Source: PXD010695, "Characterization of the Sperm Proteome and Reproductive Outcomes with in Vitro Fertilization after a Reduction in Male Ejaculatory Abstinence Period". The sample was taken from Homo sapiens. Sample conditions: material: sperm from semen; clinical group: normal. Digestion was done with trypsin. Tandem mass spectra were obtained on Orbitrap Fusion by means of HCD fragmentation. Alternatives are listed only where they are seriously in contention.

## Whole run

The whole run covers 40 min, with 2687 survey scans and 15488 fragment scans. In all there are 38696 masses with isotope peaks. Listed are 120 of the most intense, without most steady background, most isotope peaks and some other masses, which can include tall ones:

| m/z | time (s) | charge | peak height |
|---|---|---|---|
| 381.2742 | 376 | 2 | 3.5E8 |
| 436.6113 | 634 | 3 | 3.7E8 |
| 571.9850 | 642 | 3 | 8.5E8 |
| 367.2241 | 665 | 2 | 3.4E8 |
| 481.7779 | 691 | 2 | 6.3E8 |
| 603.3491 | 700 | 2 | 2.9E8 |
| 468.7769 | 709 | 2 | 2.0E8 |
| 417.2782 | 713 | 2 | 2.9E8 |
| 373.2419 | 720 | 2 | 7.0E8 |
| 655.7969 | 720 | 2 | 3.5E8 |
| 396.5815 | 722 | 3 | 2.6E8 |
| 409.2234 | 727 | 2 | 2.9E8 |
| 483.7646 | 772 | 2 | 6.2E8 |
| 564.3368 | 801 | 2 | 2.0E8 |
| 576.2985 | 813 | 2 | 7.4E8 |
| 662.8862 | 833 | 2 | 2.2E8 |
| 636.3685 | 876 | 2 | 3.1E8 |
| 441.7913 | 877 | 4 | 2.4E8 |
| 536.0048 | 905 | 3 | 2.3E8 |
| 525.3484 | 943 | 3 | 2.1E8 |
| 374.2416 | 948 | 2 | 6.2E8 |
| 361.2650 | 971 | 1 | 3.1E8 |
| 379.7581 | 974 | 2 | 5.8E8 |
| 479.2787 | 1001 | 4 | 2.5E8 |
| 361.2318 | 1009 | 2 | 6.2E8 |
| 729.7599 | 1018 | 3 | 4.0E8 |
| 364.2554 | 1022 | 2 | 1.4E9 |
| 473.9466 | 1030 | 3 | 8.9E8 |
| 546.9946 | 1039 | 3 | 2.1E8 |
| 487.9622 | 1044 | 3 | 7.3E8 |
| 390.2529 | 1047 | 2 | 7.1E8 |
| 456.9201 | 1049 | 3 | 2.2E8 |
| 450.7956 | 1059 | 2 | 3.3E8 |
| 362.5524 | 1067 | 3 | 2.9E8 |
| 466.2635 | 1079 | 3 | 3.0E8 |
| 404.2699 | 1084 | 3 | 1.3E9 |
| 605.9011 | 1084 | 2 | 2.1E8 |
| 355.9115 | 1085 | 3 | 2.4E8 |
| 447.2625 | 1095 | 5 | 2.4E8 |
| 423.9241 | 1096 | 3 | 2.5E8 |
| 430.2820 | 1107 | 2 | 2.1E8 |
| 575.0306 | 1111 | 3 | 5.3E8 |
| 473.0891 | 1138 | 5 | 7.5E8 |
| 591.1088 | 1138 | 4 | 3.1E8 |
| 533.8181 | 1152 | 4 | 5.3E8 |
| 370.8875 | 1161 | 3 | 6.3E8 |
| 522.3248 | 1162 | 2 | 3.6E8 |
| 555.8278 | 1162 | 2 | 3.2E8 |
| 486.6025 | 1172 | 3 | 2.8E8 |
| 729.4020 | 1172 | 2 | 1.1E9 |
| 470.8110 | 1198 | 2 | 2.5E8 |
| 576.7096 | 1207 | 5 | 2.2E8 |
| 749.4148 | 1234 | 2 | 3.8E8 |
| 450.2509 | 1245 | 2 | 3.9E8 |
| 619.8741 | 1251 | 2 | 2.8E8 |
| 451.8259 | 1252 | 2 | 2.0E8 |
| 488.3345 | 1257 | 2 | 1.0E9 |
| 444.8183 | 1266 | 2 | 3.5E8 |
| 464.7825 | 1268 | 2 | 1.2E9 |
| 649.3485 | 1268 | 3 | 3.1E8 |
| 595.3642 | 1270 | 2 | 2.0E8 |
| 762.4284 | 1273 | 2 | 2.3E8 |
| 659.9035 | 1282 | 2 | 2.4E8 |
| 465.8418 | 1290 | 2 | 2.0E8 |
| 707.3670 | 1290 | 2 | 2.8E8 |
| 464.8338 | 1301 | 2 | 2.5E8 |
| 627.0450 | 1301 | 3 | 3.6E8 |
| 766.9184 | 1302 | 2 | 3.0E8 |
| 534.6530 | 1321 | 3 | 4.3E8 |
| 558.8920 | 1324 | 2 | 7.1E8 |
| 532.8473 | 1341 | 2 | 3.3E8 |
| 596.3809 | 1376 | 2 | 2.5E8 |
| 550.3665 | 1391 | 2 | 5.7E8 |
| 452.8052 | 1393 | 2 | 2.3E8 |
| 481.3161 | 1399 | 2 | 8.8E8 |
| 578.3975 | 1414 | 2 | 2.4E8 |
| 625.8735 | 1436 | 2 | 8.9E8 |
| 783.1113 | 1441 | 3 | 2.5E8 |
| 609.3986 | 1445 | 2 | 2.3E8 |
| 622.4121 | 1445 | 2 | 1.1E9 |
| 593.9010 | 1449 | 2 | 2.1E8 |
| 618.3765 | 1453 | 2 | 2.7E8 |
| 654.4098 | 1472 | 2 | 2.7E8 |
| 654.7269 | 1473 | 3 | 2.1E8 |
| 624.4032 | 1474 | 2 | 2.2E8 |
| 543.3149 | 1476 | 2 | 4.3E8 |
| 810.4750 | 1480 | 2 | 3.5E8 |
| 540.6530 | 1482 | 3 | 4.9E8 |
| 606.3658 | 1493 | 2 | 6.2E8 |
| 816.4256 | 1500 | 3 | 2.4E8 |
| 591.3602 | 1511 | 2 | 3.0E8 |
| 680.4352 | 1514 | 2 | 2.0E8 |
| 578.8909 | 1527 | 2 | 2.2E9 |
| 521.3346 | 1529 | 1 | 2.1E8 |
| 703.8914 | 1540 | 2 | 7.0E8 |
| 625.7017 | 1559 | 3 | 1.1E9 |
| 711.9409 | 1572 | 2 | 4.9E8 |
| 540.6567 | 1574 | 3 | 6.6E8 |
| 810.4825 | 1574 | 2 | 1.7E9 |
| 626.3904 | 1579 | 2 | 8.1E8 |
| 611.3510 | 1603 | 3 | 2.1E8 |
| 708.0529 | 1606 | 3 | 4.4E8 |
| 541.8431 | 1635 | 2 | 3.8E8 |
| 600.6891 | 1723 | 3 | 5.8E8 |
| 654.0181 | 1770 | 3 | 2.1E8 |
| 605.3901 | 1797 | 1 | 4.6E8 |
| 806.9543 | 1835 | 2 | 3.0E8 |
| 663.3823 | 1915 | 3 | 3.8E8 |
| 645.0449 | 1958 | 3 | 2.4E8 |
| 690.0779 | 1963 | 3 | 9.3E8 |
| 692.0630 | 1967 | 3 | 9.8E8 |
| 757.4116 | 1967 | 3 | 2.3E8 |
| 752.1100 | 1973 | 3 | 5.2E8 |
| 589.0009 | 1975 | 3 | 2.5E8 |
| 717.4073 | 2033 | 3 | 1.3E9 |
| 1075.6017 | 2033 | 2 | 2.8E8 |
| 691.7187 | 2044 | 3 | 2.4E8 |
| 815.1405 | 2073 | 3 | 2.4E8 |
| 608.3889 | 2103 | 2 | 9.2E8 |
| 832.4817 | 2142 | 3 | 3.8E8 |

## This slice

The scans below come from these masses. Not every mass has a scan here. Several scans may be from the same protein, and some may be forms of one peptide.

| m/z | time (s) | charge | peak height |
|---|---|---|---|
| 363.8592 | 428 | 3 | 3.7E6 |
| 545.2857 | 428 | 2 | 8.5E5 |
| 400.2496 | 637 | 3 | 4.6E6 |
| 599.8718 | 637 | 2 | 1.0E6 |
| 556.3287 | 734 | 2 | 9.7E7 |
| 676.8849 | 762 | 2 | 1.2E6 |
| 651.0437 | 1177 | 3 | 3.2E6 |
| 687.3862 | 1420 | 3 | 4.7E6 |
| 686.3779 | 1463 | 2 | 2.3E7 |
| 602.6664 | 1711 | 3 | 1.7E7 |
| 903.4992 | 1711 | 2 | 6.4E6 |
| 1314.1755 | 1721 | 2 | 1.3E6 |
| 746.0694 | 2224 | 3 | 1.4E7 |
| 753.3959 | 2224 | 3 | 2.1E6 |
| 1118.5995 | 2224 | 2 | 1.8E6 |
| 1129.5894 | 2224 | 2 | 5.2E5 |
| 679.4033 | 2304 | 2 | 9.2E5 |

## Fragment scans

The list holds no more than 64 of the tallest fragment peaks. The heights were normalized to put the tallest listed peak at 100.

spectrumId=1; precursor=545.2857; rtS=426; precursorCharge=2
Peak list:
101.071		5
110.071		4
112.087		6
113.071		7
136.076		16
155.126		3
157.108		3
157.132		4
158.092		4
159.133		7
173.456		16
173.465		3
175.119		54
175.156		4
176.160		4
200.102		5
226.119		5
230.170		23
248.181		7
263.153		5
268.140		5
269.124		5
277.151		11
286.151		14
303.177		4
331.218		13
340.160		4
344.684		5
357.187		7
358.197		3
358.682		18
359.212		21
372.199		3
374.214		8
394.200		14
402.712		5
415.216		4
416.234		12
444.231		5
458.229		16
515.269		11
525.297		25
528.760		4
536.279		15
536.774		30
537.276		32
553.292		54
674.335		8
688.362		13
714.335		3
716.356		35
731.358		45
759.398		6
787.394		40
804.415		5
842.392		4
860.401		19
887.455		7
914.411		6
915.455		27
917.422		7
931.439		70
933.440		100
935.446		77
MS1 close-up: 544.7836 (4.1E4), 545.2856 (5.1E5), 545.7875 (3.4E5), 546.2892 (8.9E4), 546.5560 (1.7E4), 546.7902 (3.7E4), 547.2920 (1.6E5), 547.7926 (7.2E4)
Candidate: [TMT6plex]-EGHYAQR
P(correct): 0.99
Other contenders: none
Source protein: Histone H2A-Bbd type 1 (H2AB1, P0C5Y9) (or a close relative)
Labelled peaks: [(101.071, "imm Q"), (110.071, "imm H"), (112.087, "imm R-NH3"), (136.076, "imm Y"), (157.108, "y1-H2O"), (158.092, "y1-NH3"), (175.119, "y1"), (200.102, "int. AQ"), (230.170, "cleaved tag"), (286.151, "y2-NH3"), (303.177, "y2"), (331.218, "a1"), (357.187, "y3-NH3"), (358.682, "b4 2+"), (359.212, "b1"), (374.214, "y3"), (394.200, "b5 2+"), (416.234, "b2"), (458.229, "b6 2+"), (525.297, "a3"), (536.279, "precursor-H2O 2+"), (536.774, "precursor-NH3 2+"), (537.276, "y4"), (553.292, "b3"), (674.335, "y5"), (688.362, "a4"), (714.335, "y6-NH3"), (716.356, "b4"), (731.358, "y6"), (759.398, "a5"), (787.394, "b5"), (887.455, "a6"), (915.455, "b6")]

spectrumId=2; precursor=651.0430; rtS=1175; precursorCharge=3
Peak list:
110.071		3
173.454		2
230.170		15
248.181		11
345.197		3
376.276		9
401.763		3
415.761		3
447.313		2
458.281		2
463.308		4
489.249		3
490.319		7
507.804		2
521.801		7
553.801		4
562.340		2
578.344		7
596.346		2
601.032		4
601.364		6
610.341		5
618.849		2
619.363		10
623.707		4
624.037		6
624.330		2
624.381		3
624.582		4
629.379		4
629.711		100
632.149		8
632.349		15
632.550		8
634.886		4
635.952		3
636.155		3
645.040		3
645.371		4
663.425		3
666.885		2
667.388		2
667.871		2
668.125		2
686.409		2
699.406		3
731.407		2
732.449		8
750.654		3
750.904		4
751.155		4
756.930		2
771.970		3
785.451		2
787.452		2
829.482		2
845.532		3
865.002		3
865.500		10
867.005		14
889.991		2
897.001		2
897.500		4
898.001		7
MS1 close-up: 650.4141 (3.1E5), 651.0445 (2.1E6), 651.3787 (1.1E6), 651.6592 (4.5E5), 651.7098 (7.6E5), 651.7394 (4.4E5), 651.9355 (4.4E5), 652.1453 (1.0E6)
Candidate: [TMT6plex]-DK[TMT6plex]QM[Oxidation]ELLENK[TMT6plex]
P(correct): 0.99
Other contenders: none
Source protein: Protein HTATIP2 (HTATIP2, Q9BUP3)
Labelled peaks: [(230.170, "cleaved tag"), (345.197, "b1"), (376.276, "y1"), (415.761, "b3 2+"), (490.319, "y2"), (553.801, "b5 2+"), (610.341, "b6 2+"), (619.363, "y3"), (629.711, "precursor-CH4SO 3+"), (645.040, "precursor-H2O 3+"), (645.371, "precursor-NH3 3+"), (666.885, "b7 2+"), (667.388, "b7 2+ isotope"), (731.407, "b8 2+"), (732.449, "y4"), (845.532, "y5")]

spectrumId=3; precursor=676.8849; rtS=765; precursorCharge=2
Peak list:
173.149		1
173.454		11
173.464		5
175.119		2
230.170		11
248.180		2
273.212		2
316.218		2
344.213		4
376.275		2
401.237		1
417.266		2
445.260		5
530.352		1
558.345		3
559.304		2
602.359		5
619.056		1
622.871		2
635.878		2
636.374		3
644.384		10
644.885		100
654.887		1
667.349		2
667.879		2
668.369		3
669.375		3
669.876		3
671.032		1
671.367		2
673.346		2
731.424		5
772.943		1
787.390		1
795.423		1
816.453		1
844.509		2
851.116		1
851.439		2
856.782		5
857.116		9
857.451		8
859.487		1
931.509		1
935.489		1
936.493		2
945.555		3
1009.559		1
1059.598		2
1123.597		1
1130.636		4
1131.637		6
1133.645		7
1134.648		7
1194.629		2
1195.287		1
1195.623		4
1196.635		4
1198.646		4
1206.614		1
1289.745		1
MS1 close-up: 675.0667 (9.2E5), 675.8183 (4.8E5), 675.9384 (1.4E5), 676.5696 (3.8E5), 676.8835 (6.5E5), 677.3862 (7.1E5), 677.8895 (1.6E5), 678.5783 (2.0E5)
Candidate: [TMT6plex]-NTISGM[Oxidation]QK[TMT6plex]
P(correct): 0.90
Other contenders: none
Source protein: RIB43A-like with coiled-coils protein 2 (RIBC2, Q9H4K1)
Labelled peaks: [(230.170, "cleaved tag"), (316.218, "a1"), (344.213, "b1"), (376.275, "y1"), (417.266, "a2"), (445.260, "b2"), (530.352, "a3"), (558.345, "b3"), (644.885, "precursor-CH4SO 2+"), (667.879, "precursor-H2O 2+"), (668.369, "precursor-NH3 2+"), (731.424, "y5-CH4SO"), (795.423, "y5"), (844.509, "y6-CH4SO"), (945.555, "y7-CH4SO"), (1009.559, "y7")]

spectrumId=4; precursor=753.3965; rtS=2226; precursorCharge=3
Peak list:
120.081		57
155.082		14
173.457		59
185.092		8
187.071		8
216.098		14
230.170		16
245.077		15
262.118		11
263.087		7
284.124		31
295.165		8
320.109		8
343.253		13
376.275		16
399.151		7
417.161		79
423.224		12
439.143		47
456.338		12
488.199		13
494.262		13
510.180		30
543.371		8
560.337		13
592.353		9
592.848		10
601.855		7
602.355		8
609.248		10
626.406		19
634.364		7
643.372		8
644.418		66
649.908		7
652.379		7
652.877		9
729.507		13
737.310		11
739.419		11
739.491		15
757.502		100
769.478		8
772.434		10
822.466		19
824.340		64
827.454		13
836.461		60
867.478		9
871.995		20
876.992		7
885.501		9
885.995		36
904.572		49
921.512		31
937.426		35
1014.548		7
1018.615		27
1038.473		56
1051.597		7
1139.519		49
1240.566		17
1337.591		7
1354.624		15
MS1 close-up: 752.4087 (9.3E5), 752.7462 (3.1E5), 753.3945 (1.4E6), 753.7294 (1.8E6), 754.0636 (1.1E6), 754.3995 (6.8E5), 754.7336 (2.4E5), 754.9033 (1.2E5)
Candidate: no confident match

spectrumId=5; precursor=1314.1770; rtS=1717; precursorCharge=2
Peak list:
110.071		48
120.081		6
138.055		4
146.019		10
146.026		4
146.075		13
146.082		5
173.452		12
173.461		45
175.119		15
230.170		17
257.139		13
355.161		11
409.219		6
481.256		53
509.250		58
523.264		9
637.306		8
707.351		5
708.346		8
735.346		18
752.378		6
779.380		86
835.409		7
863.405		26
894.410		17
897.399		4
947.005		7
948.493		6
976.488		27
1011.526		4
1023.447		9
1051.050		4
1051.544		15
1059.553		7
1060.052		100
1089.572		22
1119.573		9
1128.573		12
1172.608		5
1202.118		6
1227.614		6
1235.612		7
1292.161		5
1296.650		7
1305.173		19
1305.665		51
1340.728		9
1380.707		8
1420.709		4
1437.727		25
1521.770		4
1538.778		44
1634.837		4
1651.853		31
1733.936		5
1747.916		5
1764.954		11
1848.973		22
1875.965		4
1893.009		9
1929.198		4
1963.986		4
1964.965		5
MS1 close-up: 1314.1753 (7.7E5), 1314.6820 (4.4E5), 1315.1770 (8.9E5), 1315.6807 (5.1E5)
Candidate: no peptide assigned

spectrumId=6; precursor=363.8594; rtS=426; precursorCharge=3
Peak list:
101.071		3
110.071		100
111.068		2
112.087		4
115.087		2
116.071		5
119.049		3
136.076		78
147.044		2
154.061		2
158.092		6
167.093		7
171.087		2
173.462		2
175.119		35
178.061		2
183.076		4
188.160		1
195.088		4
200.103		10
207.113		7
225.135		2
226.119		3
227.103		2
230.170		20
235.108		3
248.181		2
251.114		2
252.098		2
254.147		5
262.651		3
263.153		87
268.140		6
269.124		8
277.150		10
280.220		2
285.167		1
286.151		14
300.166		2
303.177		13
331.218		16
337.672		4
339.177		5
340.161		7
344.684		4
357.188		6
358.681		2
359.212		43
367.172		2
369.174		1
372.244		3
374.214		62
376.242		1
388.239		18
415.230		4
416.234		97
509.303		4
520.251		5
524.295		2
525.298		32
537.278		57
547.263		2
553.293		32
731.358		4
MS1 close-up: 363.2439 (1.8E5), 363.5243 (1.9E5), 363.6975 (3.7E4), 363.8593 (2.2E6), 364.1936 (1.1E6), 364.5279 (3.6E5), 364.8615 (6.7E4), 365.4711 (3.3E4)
Same neutral mass as scan 1, in a different charge state and at about the same time. Shared peaks include that scan's b2, b3, b4 2+, y1, y2, y3, y4 and y6.
Candidate: [TMT6plex]-EGHYAQR
P(correct): 0.99
Other contenders: none
Source protein: Histone H2A-Bbd type 1 (H2AB1, P0C5Y9) (or a close relative)
Labelled peaks: [(101.071, "imm Q"), (110.071, "imm H"), (112.087, "imm R-NH3"), (136.076, "imm Y"), (158.092, "y1-NH3"), (167.093, "int. GH-CO"), (175.119, "y1"), (195.088, "int. GH"), (200.103, "int. AQ"), (207.113, "int. YA-CO"), (230.170, "cleaved tag"), (235.108, "int. YA"), (277.150, "b3 2+"), (285.167, "y2-H2O"), (286.151, "y2-NH3"), (303.177, "y2"), (331.218, "a1"), (337.672, "y5 2+"), (357.188, "y3-NH3"), (358.681, "b4 2+"), (359.212, "b1"), (374.214, "y3"), (388.239, "a2"), (416.234, "b2"), (520.251, "y4-NH3"), (525.298, "a3"), (537.278, "y4"), (553.293, "b3"), (731.358, "y6")]

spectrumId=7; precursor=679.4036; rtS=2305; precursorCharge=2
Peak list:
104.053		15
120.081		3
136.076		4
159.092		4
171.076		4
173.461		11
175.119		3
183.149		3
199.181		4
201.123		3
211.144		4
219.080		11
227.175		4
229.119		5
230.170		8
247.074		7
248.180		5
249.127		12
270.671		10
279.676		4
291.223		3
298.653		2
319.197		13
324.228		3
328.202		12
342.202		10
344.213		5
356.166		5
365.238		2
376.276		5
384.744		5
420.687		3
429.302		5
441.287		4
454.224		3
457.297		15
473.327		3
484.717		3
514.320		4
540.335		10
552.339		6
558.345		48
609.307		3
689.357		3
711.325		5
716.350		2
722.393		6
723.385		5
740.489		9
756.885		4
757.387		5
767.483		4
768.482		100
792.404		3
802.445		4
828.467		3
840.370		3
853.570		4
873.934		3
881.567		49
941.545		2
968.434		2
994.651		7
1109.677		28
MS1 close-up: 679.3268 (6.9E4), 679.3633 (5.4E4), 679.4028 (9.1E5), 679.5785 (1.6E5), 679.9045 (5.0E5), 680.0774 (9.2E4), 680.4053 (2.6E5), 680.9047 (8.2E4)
Candidate: [TMT6plex]-NITPLLLDMV
P(correct): 0.99
Other contenders: none
Source protein: Histone H2A-Bbd type 1 (H2AB1, P0C5Y9) (or a close relative)
Labelled peaks: [(104.053, "imm M"), (183.149, "int. PL-CO"), (199.181, "int. LL-CO"), (201.123, "int. LD-CO"), (211.144, "int. PL"), (219.080, "int. DM-CO"), (227.175, "int. LL"), (229.119, "int. LD"), (230.170, "cleaved tag"), (247.074, "int. DM"), (249.127, "y2"), (324.228, "int. PLL"), (342.202, "int. LLD"), (344.213, "b1"), (429.302, "a2"), (457.297, "b2"), (540.335, "b3-H2O"), (552.339, "int. PLLLD"), (558.345, "b3"), (740.489, "a5"), (768.482, "b5"), (853.570, "a6"), (881.567, "b6"), (994.651, "b7"), (1109.677, "b8")]

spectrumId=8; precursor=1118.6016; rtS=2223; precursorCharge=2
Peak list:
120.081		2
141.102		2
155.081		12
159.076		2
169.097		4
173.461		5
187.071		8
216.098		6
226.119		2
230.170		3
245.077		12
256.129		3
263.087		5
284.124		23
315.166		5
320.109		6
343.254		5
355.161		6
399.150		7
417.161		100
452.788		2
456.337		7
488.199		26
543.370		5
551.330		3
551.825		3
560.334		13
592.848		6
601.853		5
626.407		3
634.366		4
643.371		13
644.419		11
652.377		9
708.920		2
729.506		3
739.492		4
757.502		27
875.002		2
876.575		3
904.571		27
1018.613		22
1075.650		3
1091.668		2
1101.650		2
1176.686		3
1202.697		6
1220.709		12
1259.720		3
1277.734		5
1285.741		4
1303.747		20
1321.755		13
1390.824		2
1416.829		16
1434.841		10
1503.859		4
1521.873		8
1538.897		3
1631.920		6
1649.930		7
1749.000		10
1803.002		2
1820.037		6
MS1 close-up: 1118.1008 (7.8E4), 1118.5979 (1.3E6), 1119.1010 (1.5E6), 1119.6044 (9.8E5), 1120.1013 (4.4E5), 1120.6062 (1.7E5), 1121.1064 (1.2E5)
Candidate: [TMT6plex]-LLSTLFNTTTISQVAPGED
P(correct): 0.99
Other contenders: none
Source protein: Histone H2A-Bbd type 1 (H2AB1, P0C5Y9) (or a close relative)
Labelled peaks: [(120.081, "imm F"), (141.102, "int. AP-CO"), (155.081, "int. PG"), (159.076, "int. GE-CO"), (169.097, "int. AP"), (187.071, "int. GE"), (216.098, "int. NT"), (226.119, "int. APG"), (230.170, "cleaved tag"), (245.077, "y2-H2O"), (263.087, "y2"), (284.124, "int. PGE"), (315.166, "int. SQV"), (320.109, "y3"), (343.254, "b1"), (355.161, "int. APGE"), (399.150, "y4-H2O"), (417.161, "y4"), (456.337, "b2"), (488.199, "y5"), (543.370, "b3"), (626.407, "b4-H2O"), (644.419, "b4"), (729.506, "a5"), (739.492, "b5-H2O"), (757.502, "b5"), (876.575, "a6"), (904.571, "b6"), (1018.613, "b7"), (1101.650, "b8-H2O"), (1202.697, "b9-H2O"), (1220.709, "b9"), (1303.747, "b10-H2O"), (1321.755, "b10"), (1416.829, "b11-H2O"), (1434.841, "b11"), (1503.859, "b12-H2O"), (1521.873, "b12"), (1631.920, "b13-H2O"), (1649.930, "b13"), (1749.000, "b14"), (1803.002, "b15-NH3"), (1820.037, "b15")]

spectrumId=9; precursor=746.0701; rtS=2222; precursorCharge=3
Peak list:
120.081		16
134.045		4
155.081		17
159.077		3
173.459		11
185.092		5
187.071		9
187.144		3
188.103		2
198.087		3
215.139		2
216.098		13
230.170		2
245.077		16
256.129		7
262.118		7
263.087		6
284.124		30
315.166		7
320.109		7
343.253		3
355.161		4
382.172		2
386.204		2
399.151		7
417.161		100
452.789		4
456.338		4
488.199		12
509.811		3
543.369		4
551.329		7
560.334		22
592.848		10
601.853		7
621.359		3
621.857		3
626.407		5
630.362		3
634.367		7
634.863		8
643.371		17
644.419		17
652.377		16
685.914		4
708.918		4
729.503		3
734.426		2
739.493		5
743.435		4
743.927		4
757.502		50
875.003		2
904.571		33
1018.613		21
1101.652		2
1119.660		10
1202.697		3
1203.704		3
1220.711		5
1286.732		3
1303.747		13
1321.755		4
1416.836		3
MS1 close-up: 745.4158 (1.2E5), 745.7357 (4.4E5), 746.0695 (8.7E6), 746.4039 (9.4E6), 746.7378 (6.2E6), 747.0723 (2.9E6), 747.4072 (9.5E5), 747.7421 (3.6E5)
Same neutral mass as scan 8, at another charge and at about the same time. Shared peaks include scan 8's b6, b7, b9, b10, y2, y3, y4 and y5.
Candidate: [TMT6plex]-LLSTLFNTTTISQVAPGED
P(correct): 0.99
Other contenders: none
Source protein: Histone H2A-Bbd type 1 (H2AB1, P0C5Y9) (or a close relative)
Labelled peaks: [(120.081, "imm F"), (134.045, "y1"), (155.081, "int. PG"), (159.077, "int. GE-CO"), (187.071, "int. GE"), (187.144, "int. TL-CO"), (188.103, "int. NT-CO"), (198.087, "int. NT-H2O"), (215.139, "int. TL"), (216.098, "int. NT"), (230.170, "cleaved tag"), (245.077, "y2-H2O"), (262.118, "int. FN"), (263.087, "y2"), (284.124, "int. PGE"), (315.166, "int. SQV"), (320.109, "y3"), (343.253, "b1"), (355.161, "int. APGE"), (386.204, "int. SQVA"), (399.151, "y4-H2O"), (417.161, "y4"), (456.338, "b2"), (488.199, "y5"), (543.369, "b3"), (626.407, "b4-H2O"), (644.419, "b4"), (729.503, "a5"), (739.493, "b5-H2O"), (757.502, "b5"), (904.571, "b6"), (1018.613, "b7"), (1101.652, "b8-H2O"), (1119.660, "b8"), (1202.697, "b9-H2O"), (1203.704, "b9-H2O isotope"), (1220.711, "b9"), (1303.747, "b10-H2O"), (1321.755, "b10"), (1416.836, "b11-H2O")]

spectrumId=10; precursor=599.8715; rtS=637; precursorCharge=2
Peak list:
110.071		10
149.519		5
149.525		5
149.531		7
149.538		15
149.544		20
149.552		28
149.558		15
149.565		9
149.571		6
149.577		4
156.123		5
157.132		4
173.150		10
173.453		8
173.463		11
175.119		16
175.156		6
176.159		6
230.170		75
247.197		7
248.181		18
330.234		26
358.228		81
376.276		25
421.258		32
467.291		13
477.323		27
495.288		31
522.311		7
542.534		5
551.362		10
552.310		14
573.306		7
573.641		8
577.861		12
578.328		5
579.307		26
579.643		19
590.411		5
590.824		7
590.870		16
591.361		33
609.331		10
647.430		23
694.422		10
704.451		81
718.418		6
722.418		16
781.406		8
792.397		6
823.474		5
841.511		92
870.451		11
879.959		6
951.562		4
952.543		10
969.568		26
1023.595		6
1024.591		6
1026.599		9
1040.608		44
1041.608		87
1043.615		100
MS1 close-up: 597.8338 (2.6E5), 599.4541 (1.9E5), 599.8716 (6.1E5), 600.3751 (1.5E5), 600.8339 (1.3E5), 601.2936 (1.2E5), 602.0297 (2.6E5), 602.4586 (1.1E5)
Candidate: [TMT6plex]-QHGGITK[TMT6plex]
P(correct): 0.98
Other contenders: none
Source protein: Outer dynein arm-docking complex subunit 2 (ODAD2, Q5T2S8) (or a close relative)
Labelled peaks: [(110.071, "imm H"), (230.170, "cleaved tag"), (330.234, "a1"), (358.228, "b1"), (376.276, "y1"), (421.258, "y6 2+"), (467.291, "a2"), (477.323, "y2"), (495.288, "b2"), (552.310, "b3"), (590.411, "y3"), (590.870, "precursor-H2O 2+"), (591.361, "precursor-NH3 2+"), (609.331, "b4"), (647.430, "y4"), (694.422, "a5"), (704.451, "y5"), (722.418, "b5"), (841.511, "y6")]

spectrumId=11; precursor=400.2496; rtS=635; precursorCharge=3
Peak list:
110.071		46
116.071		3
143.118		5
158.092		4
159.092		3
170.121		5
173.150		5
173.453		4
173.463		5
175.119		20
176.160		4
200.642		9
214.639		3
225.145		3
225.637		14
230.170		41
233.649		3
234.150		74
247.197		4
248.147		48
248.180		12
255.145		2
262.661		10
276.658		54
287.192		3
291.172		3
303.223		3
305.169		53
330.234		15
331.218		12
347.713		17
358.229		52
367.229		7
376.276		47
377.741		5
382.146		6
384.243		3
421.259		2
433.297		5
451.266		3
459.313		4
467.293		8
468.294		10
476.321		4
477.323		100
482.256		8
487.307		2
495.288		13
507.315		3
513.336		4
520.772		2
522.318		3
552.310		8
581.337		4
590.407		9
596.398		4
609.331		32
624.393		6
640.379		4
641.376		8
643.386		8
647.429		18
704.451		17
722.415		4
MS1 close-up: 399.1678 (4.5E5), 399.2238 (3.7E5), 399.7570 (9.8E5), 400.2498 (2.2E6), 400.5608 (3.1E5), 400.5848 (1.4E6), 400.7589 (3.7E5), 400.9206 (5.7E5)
Same neutral mass as scan 10, at another charge and at about the same time. Shared peaks include that scan's b4, b5, y1, y2, y3, y4, y5 and y6 2+.
Candidate: [TMT6plex]-QHGGITK[TMT6plex]
P(correct): 0.98
Other contenders: none
Source protein: Outer dynein arm-docking complex subunit 2 (ODAD2, Q5T2S8) (or a close relative)
Labelled peaks: [(110.071, "imm H"), (230.170, "cleaved tag"), (248.147, "b2 2+"), (276.658, "b3 2+"), (287.192, "y3-NH3 2+"), (305.169, "b4 2+"), (330.234, "a1"), (358.229, "b1"), (376.276, "y1"), (421.259, "y6 2+"), (459.313, "y2-H2O"), (467.293, "a2"), (477.323, "y2"), (495.288, "b2"), (552.310, "b3"), (581.337, "a4"), (590.407, "y3"), (609.331, "b4"), (647.429, "y4"), (704.451, "y5"), (722.415, "b5")]

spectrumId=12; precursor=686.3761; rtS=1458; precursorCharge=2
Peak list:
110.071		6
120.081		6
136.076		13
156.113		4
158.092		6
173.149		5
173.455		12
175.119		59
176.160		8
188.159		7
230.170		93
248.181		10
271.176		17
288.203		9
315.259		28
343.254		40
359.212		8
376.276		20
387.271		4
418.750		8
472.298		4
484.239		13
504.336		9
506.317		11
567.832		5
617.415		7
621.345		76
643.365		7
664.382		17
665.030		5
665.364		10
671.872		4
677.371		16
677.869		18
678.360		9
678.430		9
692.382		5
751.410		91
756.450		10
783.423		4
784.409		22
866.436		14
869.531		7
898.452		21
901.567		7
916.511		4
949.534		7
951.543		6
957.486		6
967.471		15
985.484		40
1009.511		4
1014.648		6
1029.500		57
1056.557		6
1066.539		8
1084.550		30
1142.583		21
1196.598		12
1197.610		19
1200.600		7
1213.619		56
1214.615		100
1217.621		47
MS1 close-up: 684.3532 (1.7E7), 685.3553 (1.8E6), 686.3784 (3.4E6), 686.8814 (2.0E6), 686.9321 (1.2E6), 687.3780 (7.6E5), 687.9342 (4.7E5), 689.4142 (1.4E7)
Candidate: [TMT6plex]-IYDYNSVIR
P(correct): 0.99
Other contenders: none
Source protein: Sorting nexin-9 (SNX9, Q9Y5X1)
Labelled peaks: [(136.076, "imm Y"), (158.092, "y1-NH3"), (175.119, "y1"), (230.170, "cleaved tag"), (271.176, "y2-NH3"), (288.203, "y2"), (315.259, "a1"), (343.254, "b1"), (387.271, "y3"), (506.317, "b2"), (621.345, "b3"), (677.371, "precursor-H2O 2+"), (677.869, "precursor-NH3 2+"), (751.410, "y6"), (784.409, "b4"), (866.436, "y7"), (898.452, "b5"), (957.486, "a6"), (967.471, "b6-H2O"), (985.484, "b6"), (1029.500, "y8"), (1056.557, "a7"), (1066.539, "b7-H2O"), (1084.550, "b7")]

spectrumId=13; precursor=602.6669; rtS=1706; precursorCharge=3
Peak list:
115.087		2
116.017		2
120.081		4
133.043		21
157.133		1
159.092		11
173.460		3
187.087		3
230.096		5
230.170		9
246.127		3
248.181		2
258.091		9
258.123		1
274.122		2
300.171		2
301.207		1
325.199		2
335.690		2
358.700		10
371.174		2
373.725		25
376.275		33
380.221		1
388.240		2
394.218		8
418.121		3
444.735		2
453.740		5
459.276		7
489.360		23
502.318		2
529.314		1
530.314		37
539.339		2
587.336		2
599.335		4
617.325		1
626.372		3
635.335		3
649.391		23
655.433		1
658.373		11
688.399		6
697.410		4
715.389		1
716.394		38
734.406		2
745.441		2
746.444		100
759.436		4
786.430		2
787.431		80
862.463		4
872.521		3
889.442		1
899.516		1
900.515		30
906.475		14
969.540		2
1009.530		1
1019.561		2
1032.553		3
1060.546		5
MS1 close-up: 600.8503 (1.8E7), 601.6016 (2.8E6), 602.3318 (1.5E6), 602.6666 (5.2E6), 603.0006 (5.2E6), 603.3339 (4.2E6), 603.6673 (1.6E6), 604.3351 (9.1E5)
Candidate: [TMT6plex]-ASAAWALC[Carbamidomethyl]PC[Carbamidomethyl]IK[TMT6plex]
P(correct): 0.99
Other contenders: none
Source protein: Outer dynein arm-docking complex subunit 2 (ODAD2, Q5T2S8)
Labelled peaks: [(133.043, "imm C(cam)"), (159.092, "imm W"), (230.096, "int. C[Carbamidomethyl]P-CO"), (230.170, "cleaved tag"), (246.127, "int. LC[Carbamidomethyl]-CO"), (258.091, "int. C[Carbamidomethyl]P"), (258.123, "int. AW"), (274.122, "int. LC[Carbamidomethyl]"), (301.207, "b1"), (325.199, "y3 2+"), (371.174, "int. LC[Carbamidomethyl]P"), (373.725, "y4 2+"), (376.275, "y1"), (388.240, "b2"), (418.121, "int. C[Carbamidomethyl]PC[Carbamidomethyl]"), (453.740, "y5 2+"), (459.276, "b3"), (489.360, "y2"), (502.318, "a4"), (530.314, "b4"), (649.391, "y3"), (688.399, "a5"), (716.394, "b5"), (746.444, "y4"), (759.436, "a6"), (787.431, "b6"), (872.521, "a7"), (889.442, "y5-NH3"), (900.515, "b7"), (906.475, "y5"), (1019.561, "y6"), (1032.553, "a8"), (1060.546, "b8")]

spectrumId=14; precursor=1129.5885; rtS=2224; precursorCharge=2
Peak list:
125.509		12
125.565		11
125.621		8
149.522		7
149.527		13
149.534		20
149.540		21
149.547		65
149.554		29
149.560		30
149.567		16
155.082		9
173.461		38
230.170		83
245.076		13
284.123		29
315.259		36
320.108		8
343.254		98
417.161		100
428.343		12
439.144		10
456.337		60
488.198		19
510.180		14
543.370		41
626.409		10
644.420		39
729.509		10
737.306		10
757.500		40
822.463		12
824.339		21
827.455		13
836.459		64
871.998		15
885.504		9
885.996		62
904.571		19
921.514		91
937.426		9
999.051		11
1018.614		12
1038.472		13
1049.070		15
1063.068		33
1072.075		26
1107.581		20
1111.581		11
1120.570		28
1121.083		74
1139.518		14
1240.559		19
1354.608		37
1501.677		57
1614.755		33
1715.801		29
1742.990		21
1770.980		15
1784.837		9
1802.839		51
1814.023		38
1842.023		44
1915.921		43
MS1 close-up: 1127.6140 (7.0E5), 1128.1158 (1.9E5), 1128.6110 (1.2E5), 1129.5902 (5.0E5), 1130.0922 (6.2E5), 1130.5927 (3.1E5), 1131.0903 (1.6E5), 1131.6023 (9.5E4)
Candidate: unidentified

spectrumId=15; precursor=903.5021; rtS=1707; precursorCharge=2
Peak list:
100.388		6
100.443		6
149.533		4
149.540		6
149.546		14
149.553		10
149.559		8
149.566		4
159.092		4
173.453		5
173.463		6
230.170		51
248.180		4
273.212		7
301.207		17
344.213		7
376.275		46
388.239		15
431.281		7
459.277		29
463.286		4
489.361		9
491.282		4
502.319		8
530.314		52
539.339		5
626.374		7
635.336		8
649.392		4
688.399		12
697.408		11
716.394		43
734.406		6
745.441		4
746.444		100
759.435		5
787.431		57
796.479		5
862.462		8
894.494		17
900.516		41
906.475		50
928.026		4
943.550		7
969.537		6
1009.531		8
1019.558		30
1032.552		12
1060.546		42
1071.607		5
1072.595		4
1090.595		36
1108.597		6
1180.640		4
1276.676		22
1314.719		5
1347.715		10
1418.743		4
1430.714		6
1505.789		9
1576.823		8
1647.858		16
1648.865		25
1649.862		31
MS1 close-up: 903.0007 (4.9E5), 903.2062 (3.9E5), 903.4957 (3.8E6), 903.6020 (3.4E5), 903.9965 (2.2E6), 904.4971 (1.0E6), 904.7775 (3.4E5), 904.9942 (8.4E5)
The same neutral mass as scan 13, at another charge and at about the same time. The peaks in common include scan 13's b7, b8, y1, y2, y3, y4, y5 and y6.
Candidate: [TMT6plex]-ASAAWALC[Carbamidomethyl]PC[Carbamidomethyl]IK[TMT6plex]
P(correct): 0.90
Other contenders: none
Source protein: Outer dynein arm-docking complex subunit 2 (ODAD2, Q5T2S8)
Labelled peaks: [(159.092, "imm W"), (230.170, "cleaved tag"), (273.212, "a1"), (301.207, "b1"), (376.275, "y1"), (388.239, "b2"), (431.281, "a3"), (459.277, "b3"), (489.361, "y2"), (502.319, "a4"), (530.314, "b4"), (649.392, "y3"), (688.399, "a5"), (716.394, "b5"), (746.444, "y4"), (759.435, "a6"), (787.431, "b6"), (894.494, "precursor-H2O 2+"), (900.516, "b7"), (906.475, "y5"), (1019.558, "y6"), (1032.552, "a8"), (1060.546, "b8"), (1090.595, "y7"), (1276.676, "y8"), (1347.715, "y9"), (1418.743, "y10"), (1430.714, "b11"), (1505.789, "y11")]
Likely co-fragmented peptide: [TMT6plex]-NFGSVQFVASYK[TMT6plex]/2 at m/z 903.01, with b2 491.282, y2 539.339, y3 626.374, b4 635.336, y4 697.408, b5 734.406, y5 796.479, b6 862.462, y6 943.550, b7 1009.531, y7 1071.607, b8 1108.597, y10 1314.719

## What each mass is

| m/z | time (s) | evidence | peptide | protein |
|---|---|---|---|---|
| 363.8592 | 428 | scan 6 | [TMT6plex]-EGHYAQR | H2AB1 (or a close relative) |
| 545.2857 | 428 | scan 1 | [TMT6plex]-EGHYAQR | H2AB1 (or a close relative) |
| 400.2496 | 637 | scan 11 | [TMT6plex]-QHGGITK[TMT6plex] | ODAD2 (or a close relative) |
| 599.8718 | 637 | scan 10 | [TMT6plex]-QHGGITK[TMT6plex] | ODAD2 (or a close relative) |
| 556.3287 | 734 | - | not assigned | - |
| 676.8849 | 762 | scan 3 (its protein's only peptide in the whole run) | [TMT6plex]-NTISGM[Oxidation]QK[TMT6plex] | RIBC2 (rests on one peptide) |
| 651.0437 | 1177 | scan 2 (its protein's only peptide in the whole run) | [TMT6plex]-DK[TMT6plex]QM[Oxidation]ELLENK[TMT6plex] | HTATIP2 (rests on one peptide) |
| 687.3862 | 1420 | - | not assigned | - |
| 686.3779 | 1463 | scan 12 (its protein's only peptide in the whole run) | [TMT6plex]-IYDYNSVIR | SNX9 (rests on one peptide) |
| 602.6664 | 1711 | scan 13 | [TMT6plex]-ASAAWALC[Carbamidomethyl]PC[Carbamidomethyl]IK[TMT6plex] | ODAD2 |
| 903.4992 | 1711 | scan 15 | [TMT6plex]-ASAAWALC[Carbamidomethyl]PC[Carbamidomethyl]IK[TMT6plex] | ODAD2 |
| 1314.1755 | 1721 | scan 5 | not assigned | - |
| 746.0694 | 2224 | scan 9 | [TMT6plex]-LLSTLFNTTTISQVAPGED | H2AB1 (or a close relative) |
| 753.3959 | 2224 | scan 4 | not assigned | - |
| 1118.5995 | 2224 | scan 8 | [TMT6plex]-LLSTLFNTTTISQVAPGED | H2AB1 (or a close relative) |
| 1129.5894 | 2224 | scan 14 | not assigned | - |
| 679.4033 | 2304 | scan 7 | [TMT6plex]-NITPLLLDMV | H2AB1 (or a close relative) |

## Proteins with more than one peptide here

- Scans 1, 6, 7, 8 and 9: 3 peptides of Histone H2A-Bbd type 1 (H2AB1, P0C5Y9). These scans cover residues 41-47, 82-91 and 97-115 of its 115 residues. Each could also come from a close relative.
- Scans 10, 11, 13 and 15: 2 peptides of Outer dynein arm-docking complex subunit 2 (ODAD2, Q5T2S8). These scans cover residues 574-580 and 856-867 of its 1044 residues. 1 of the peptides could also come from a close relative.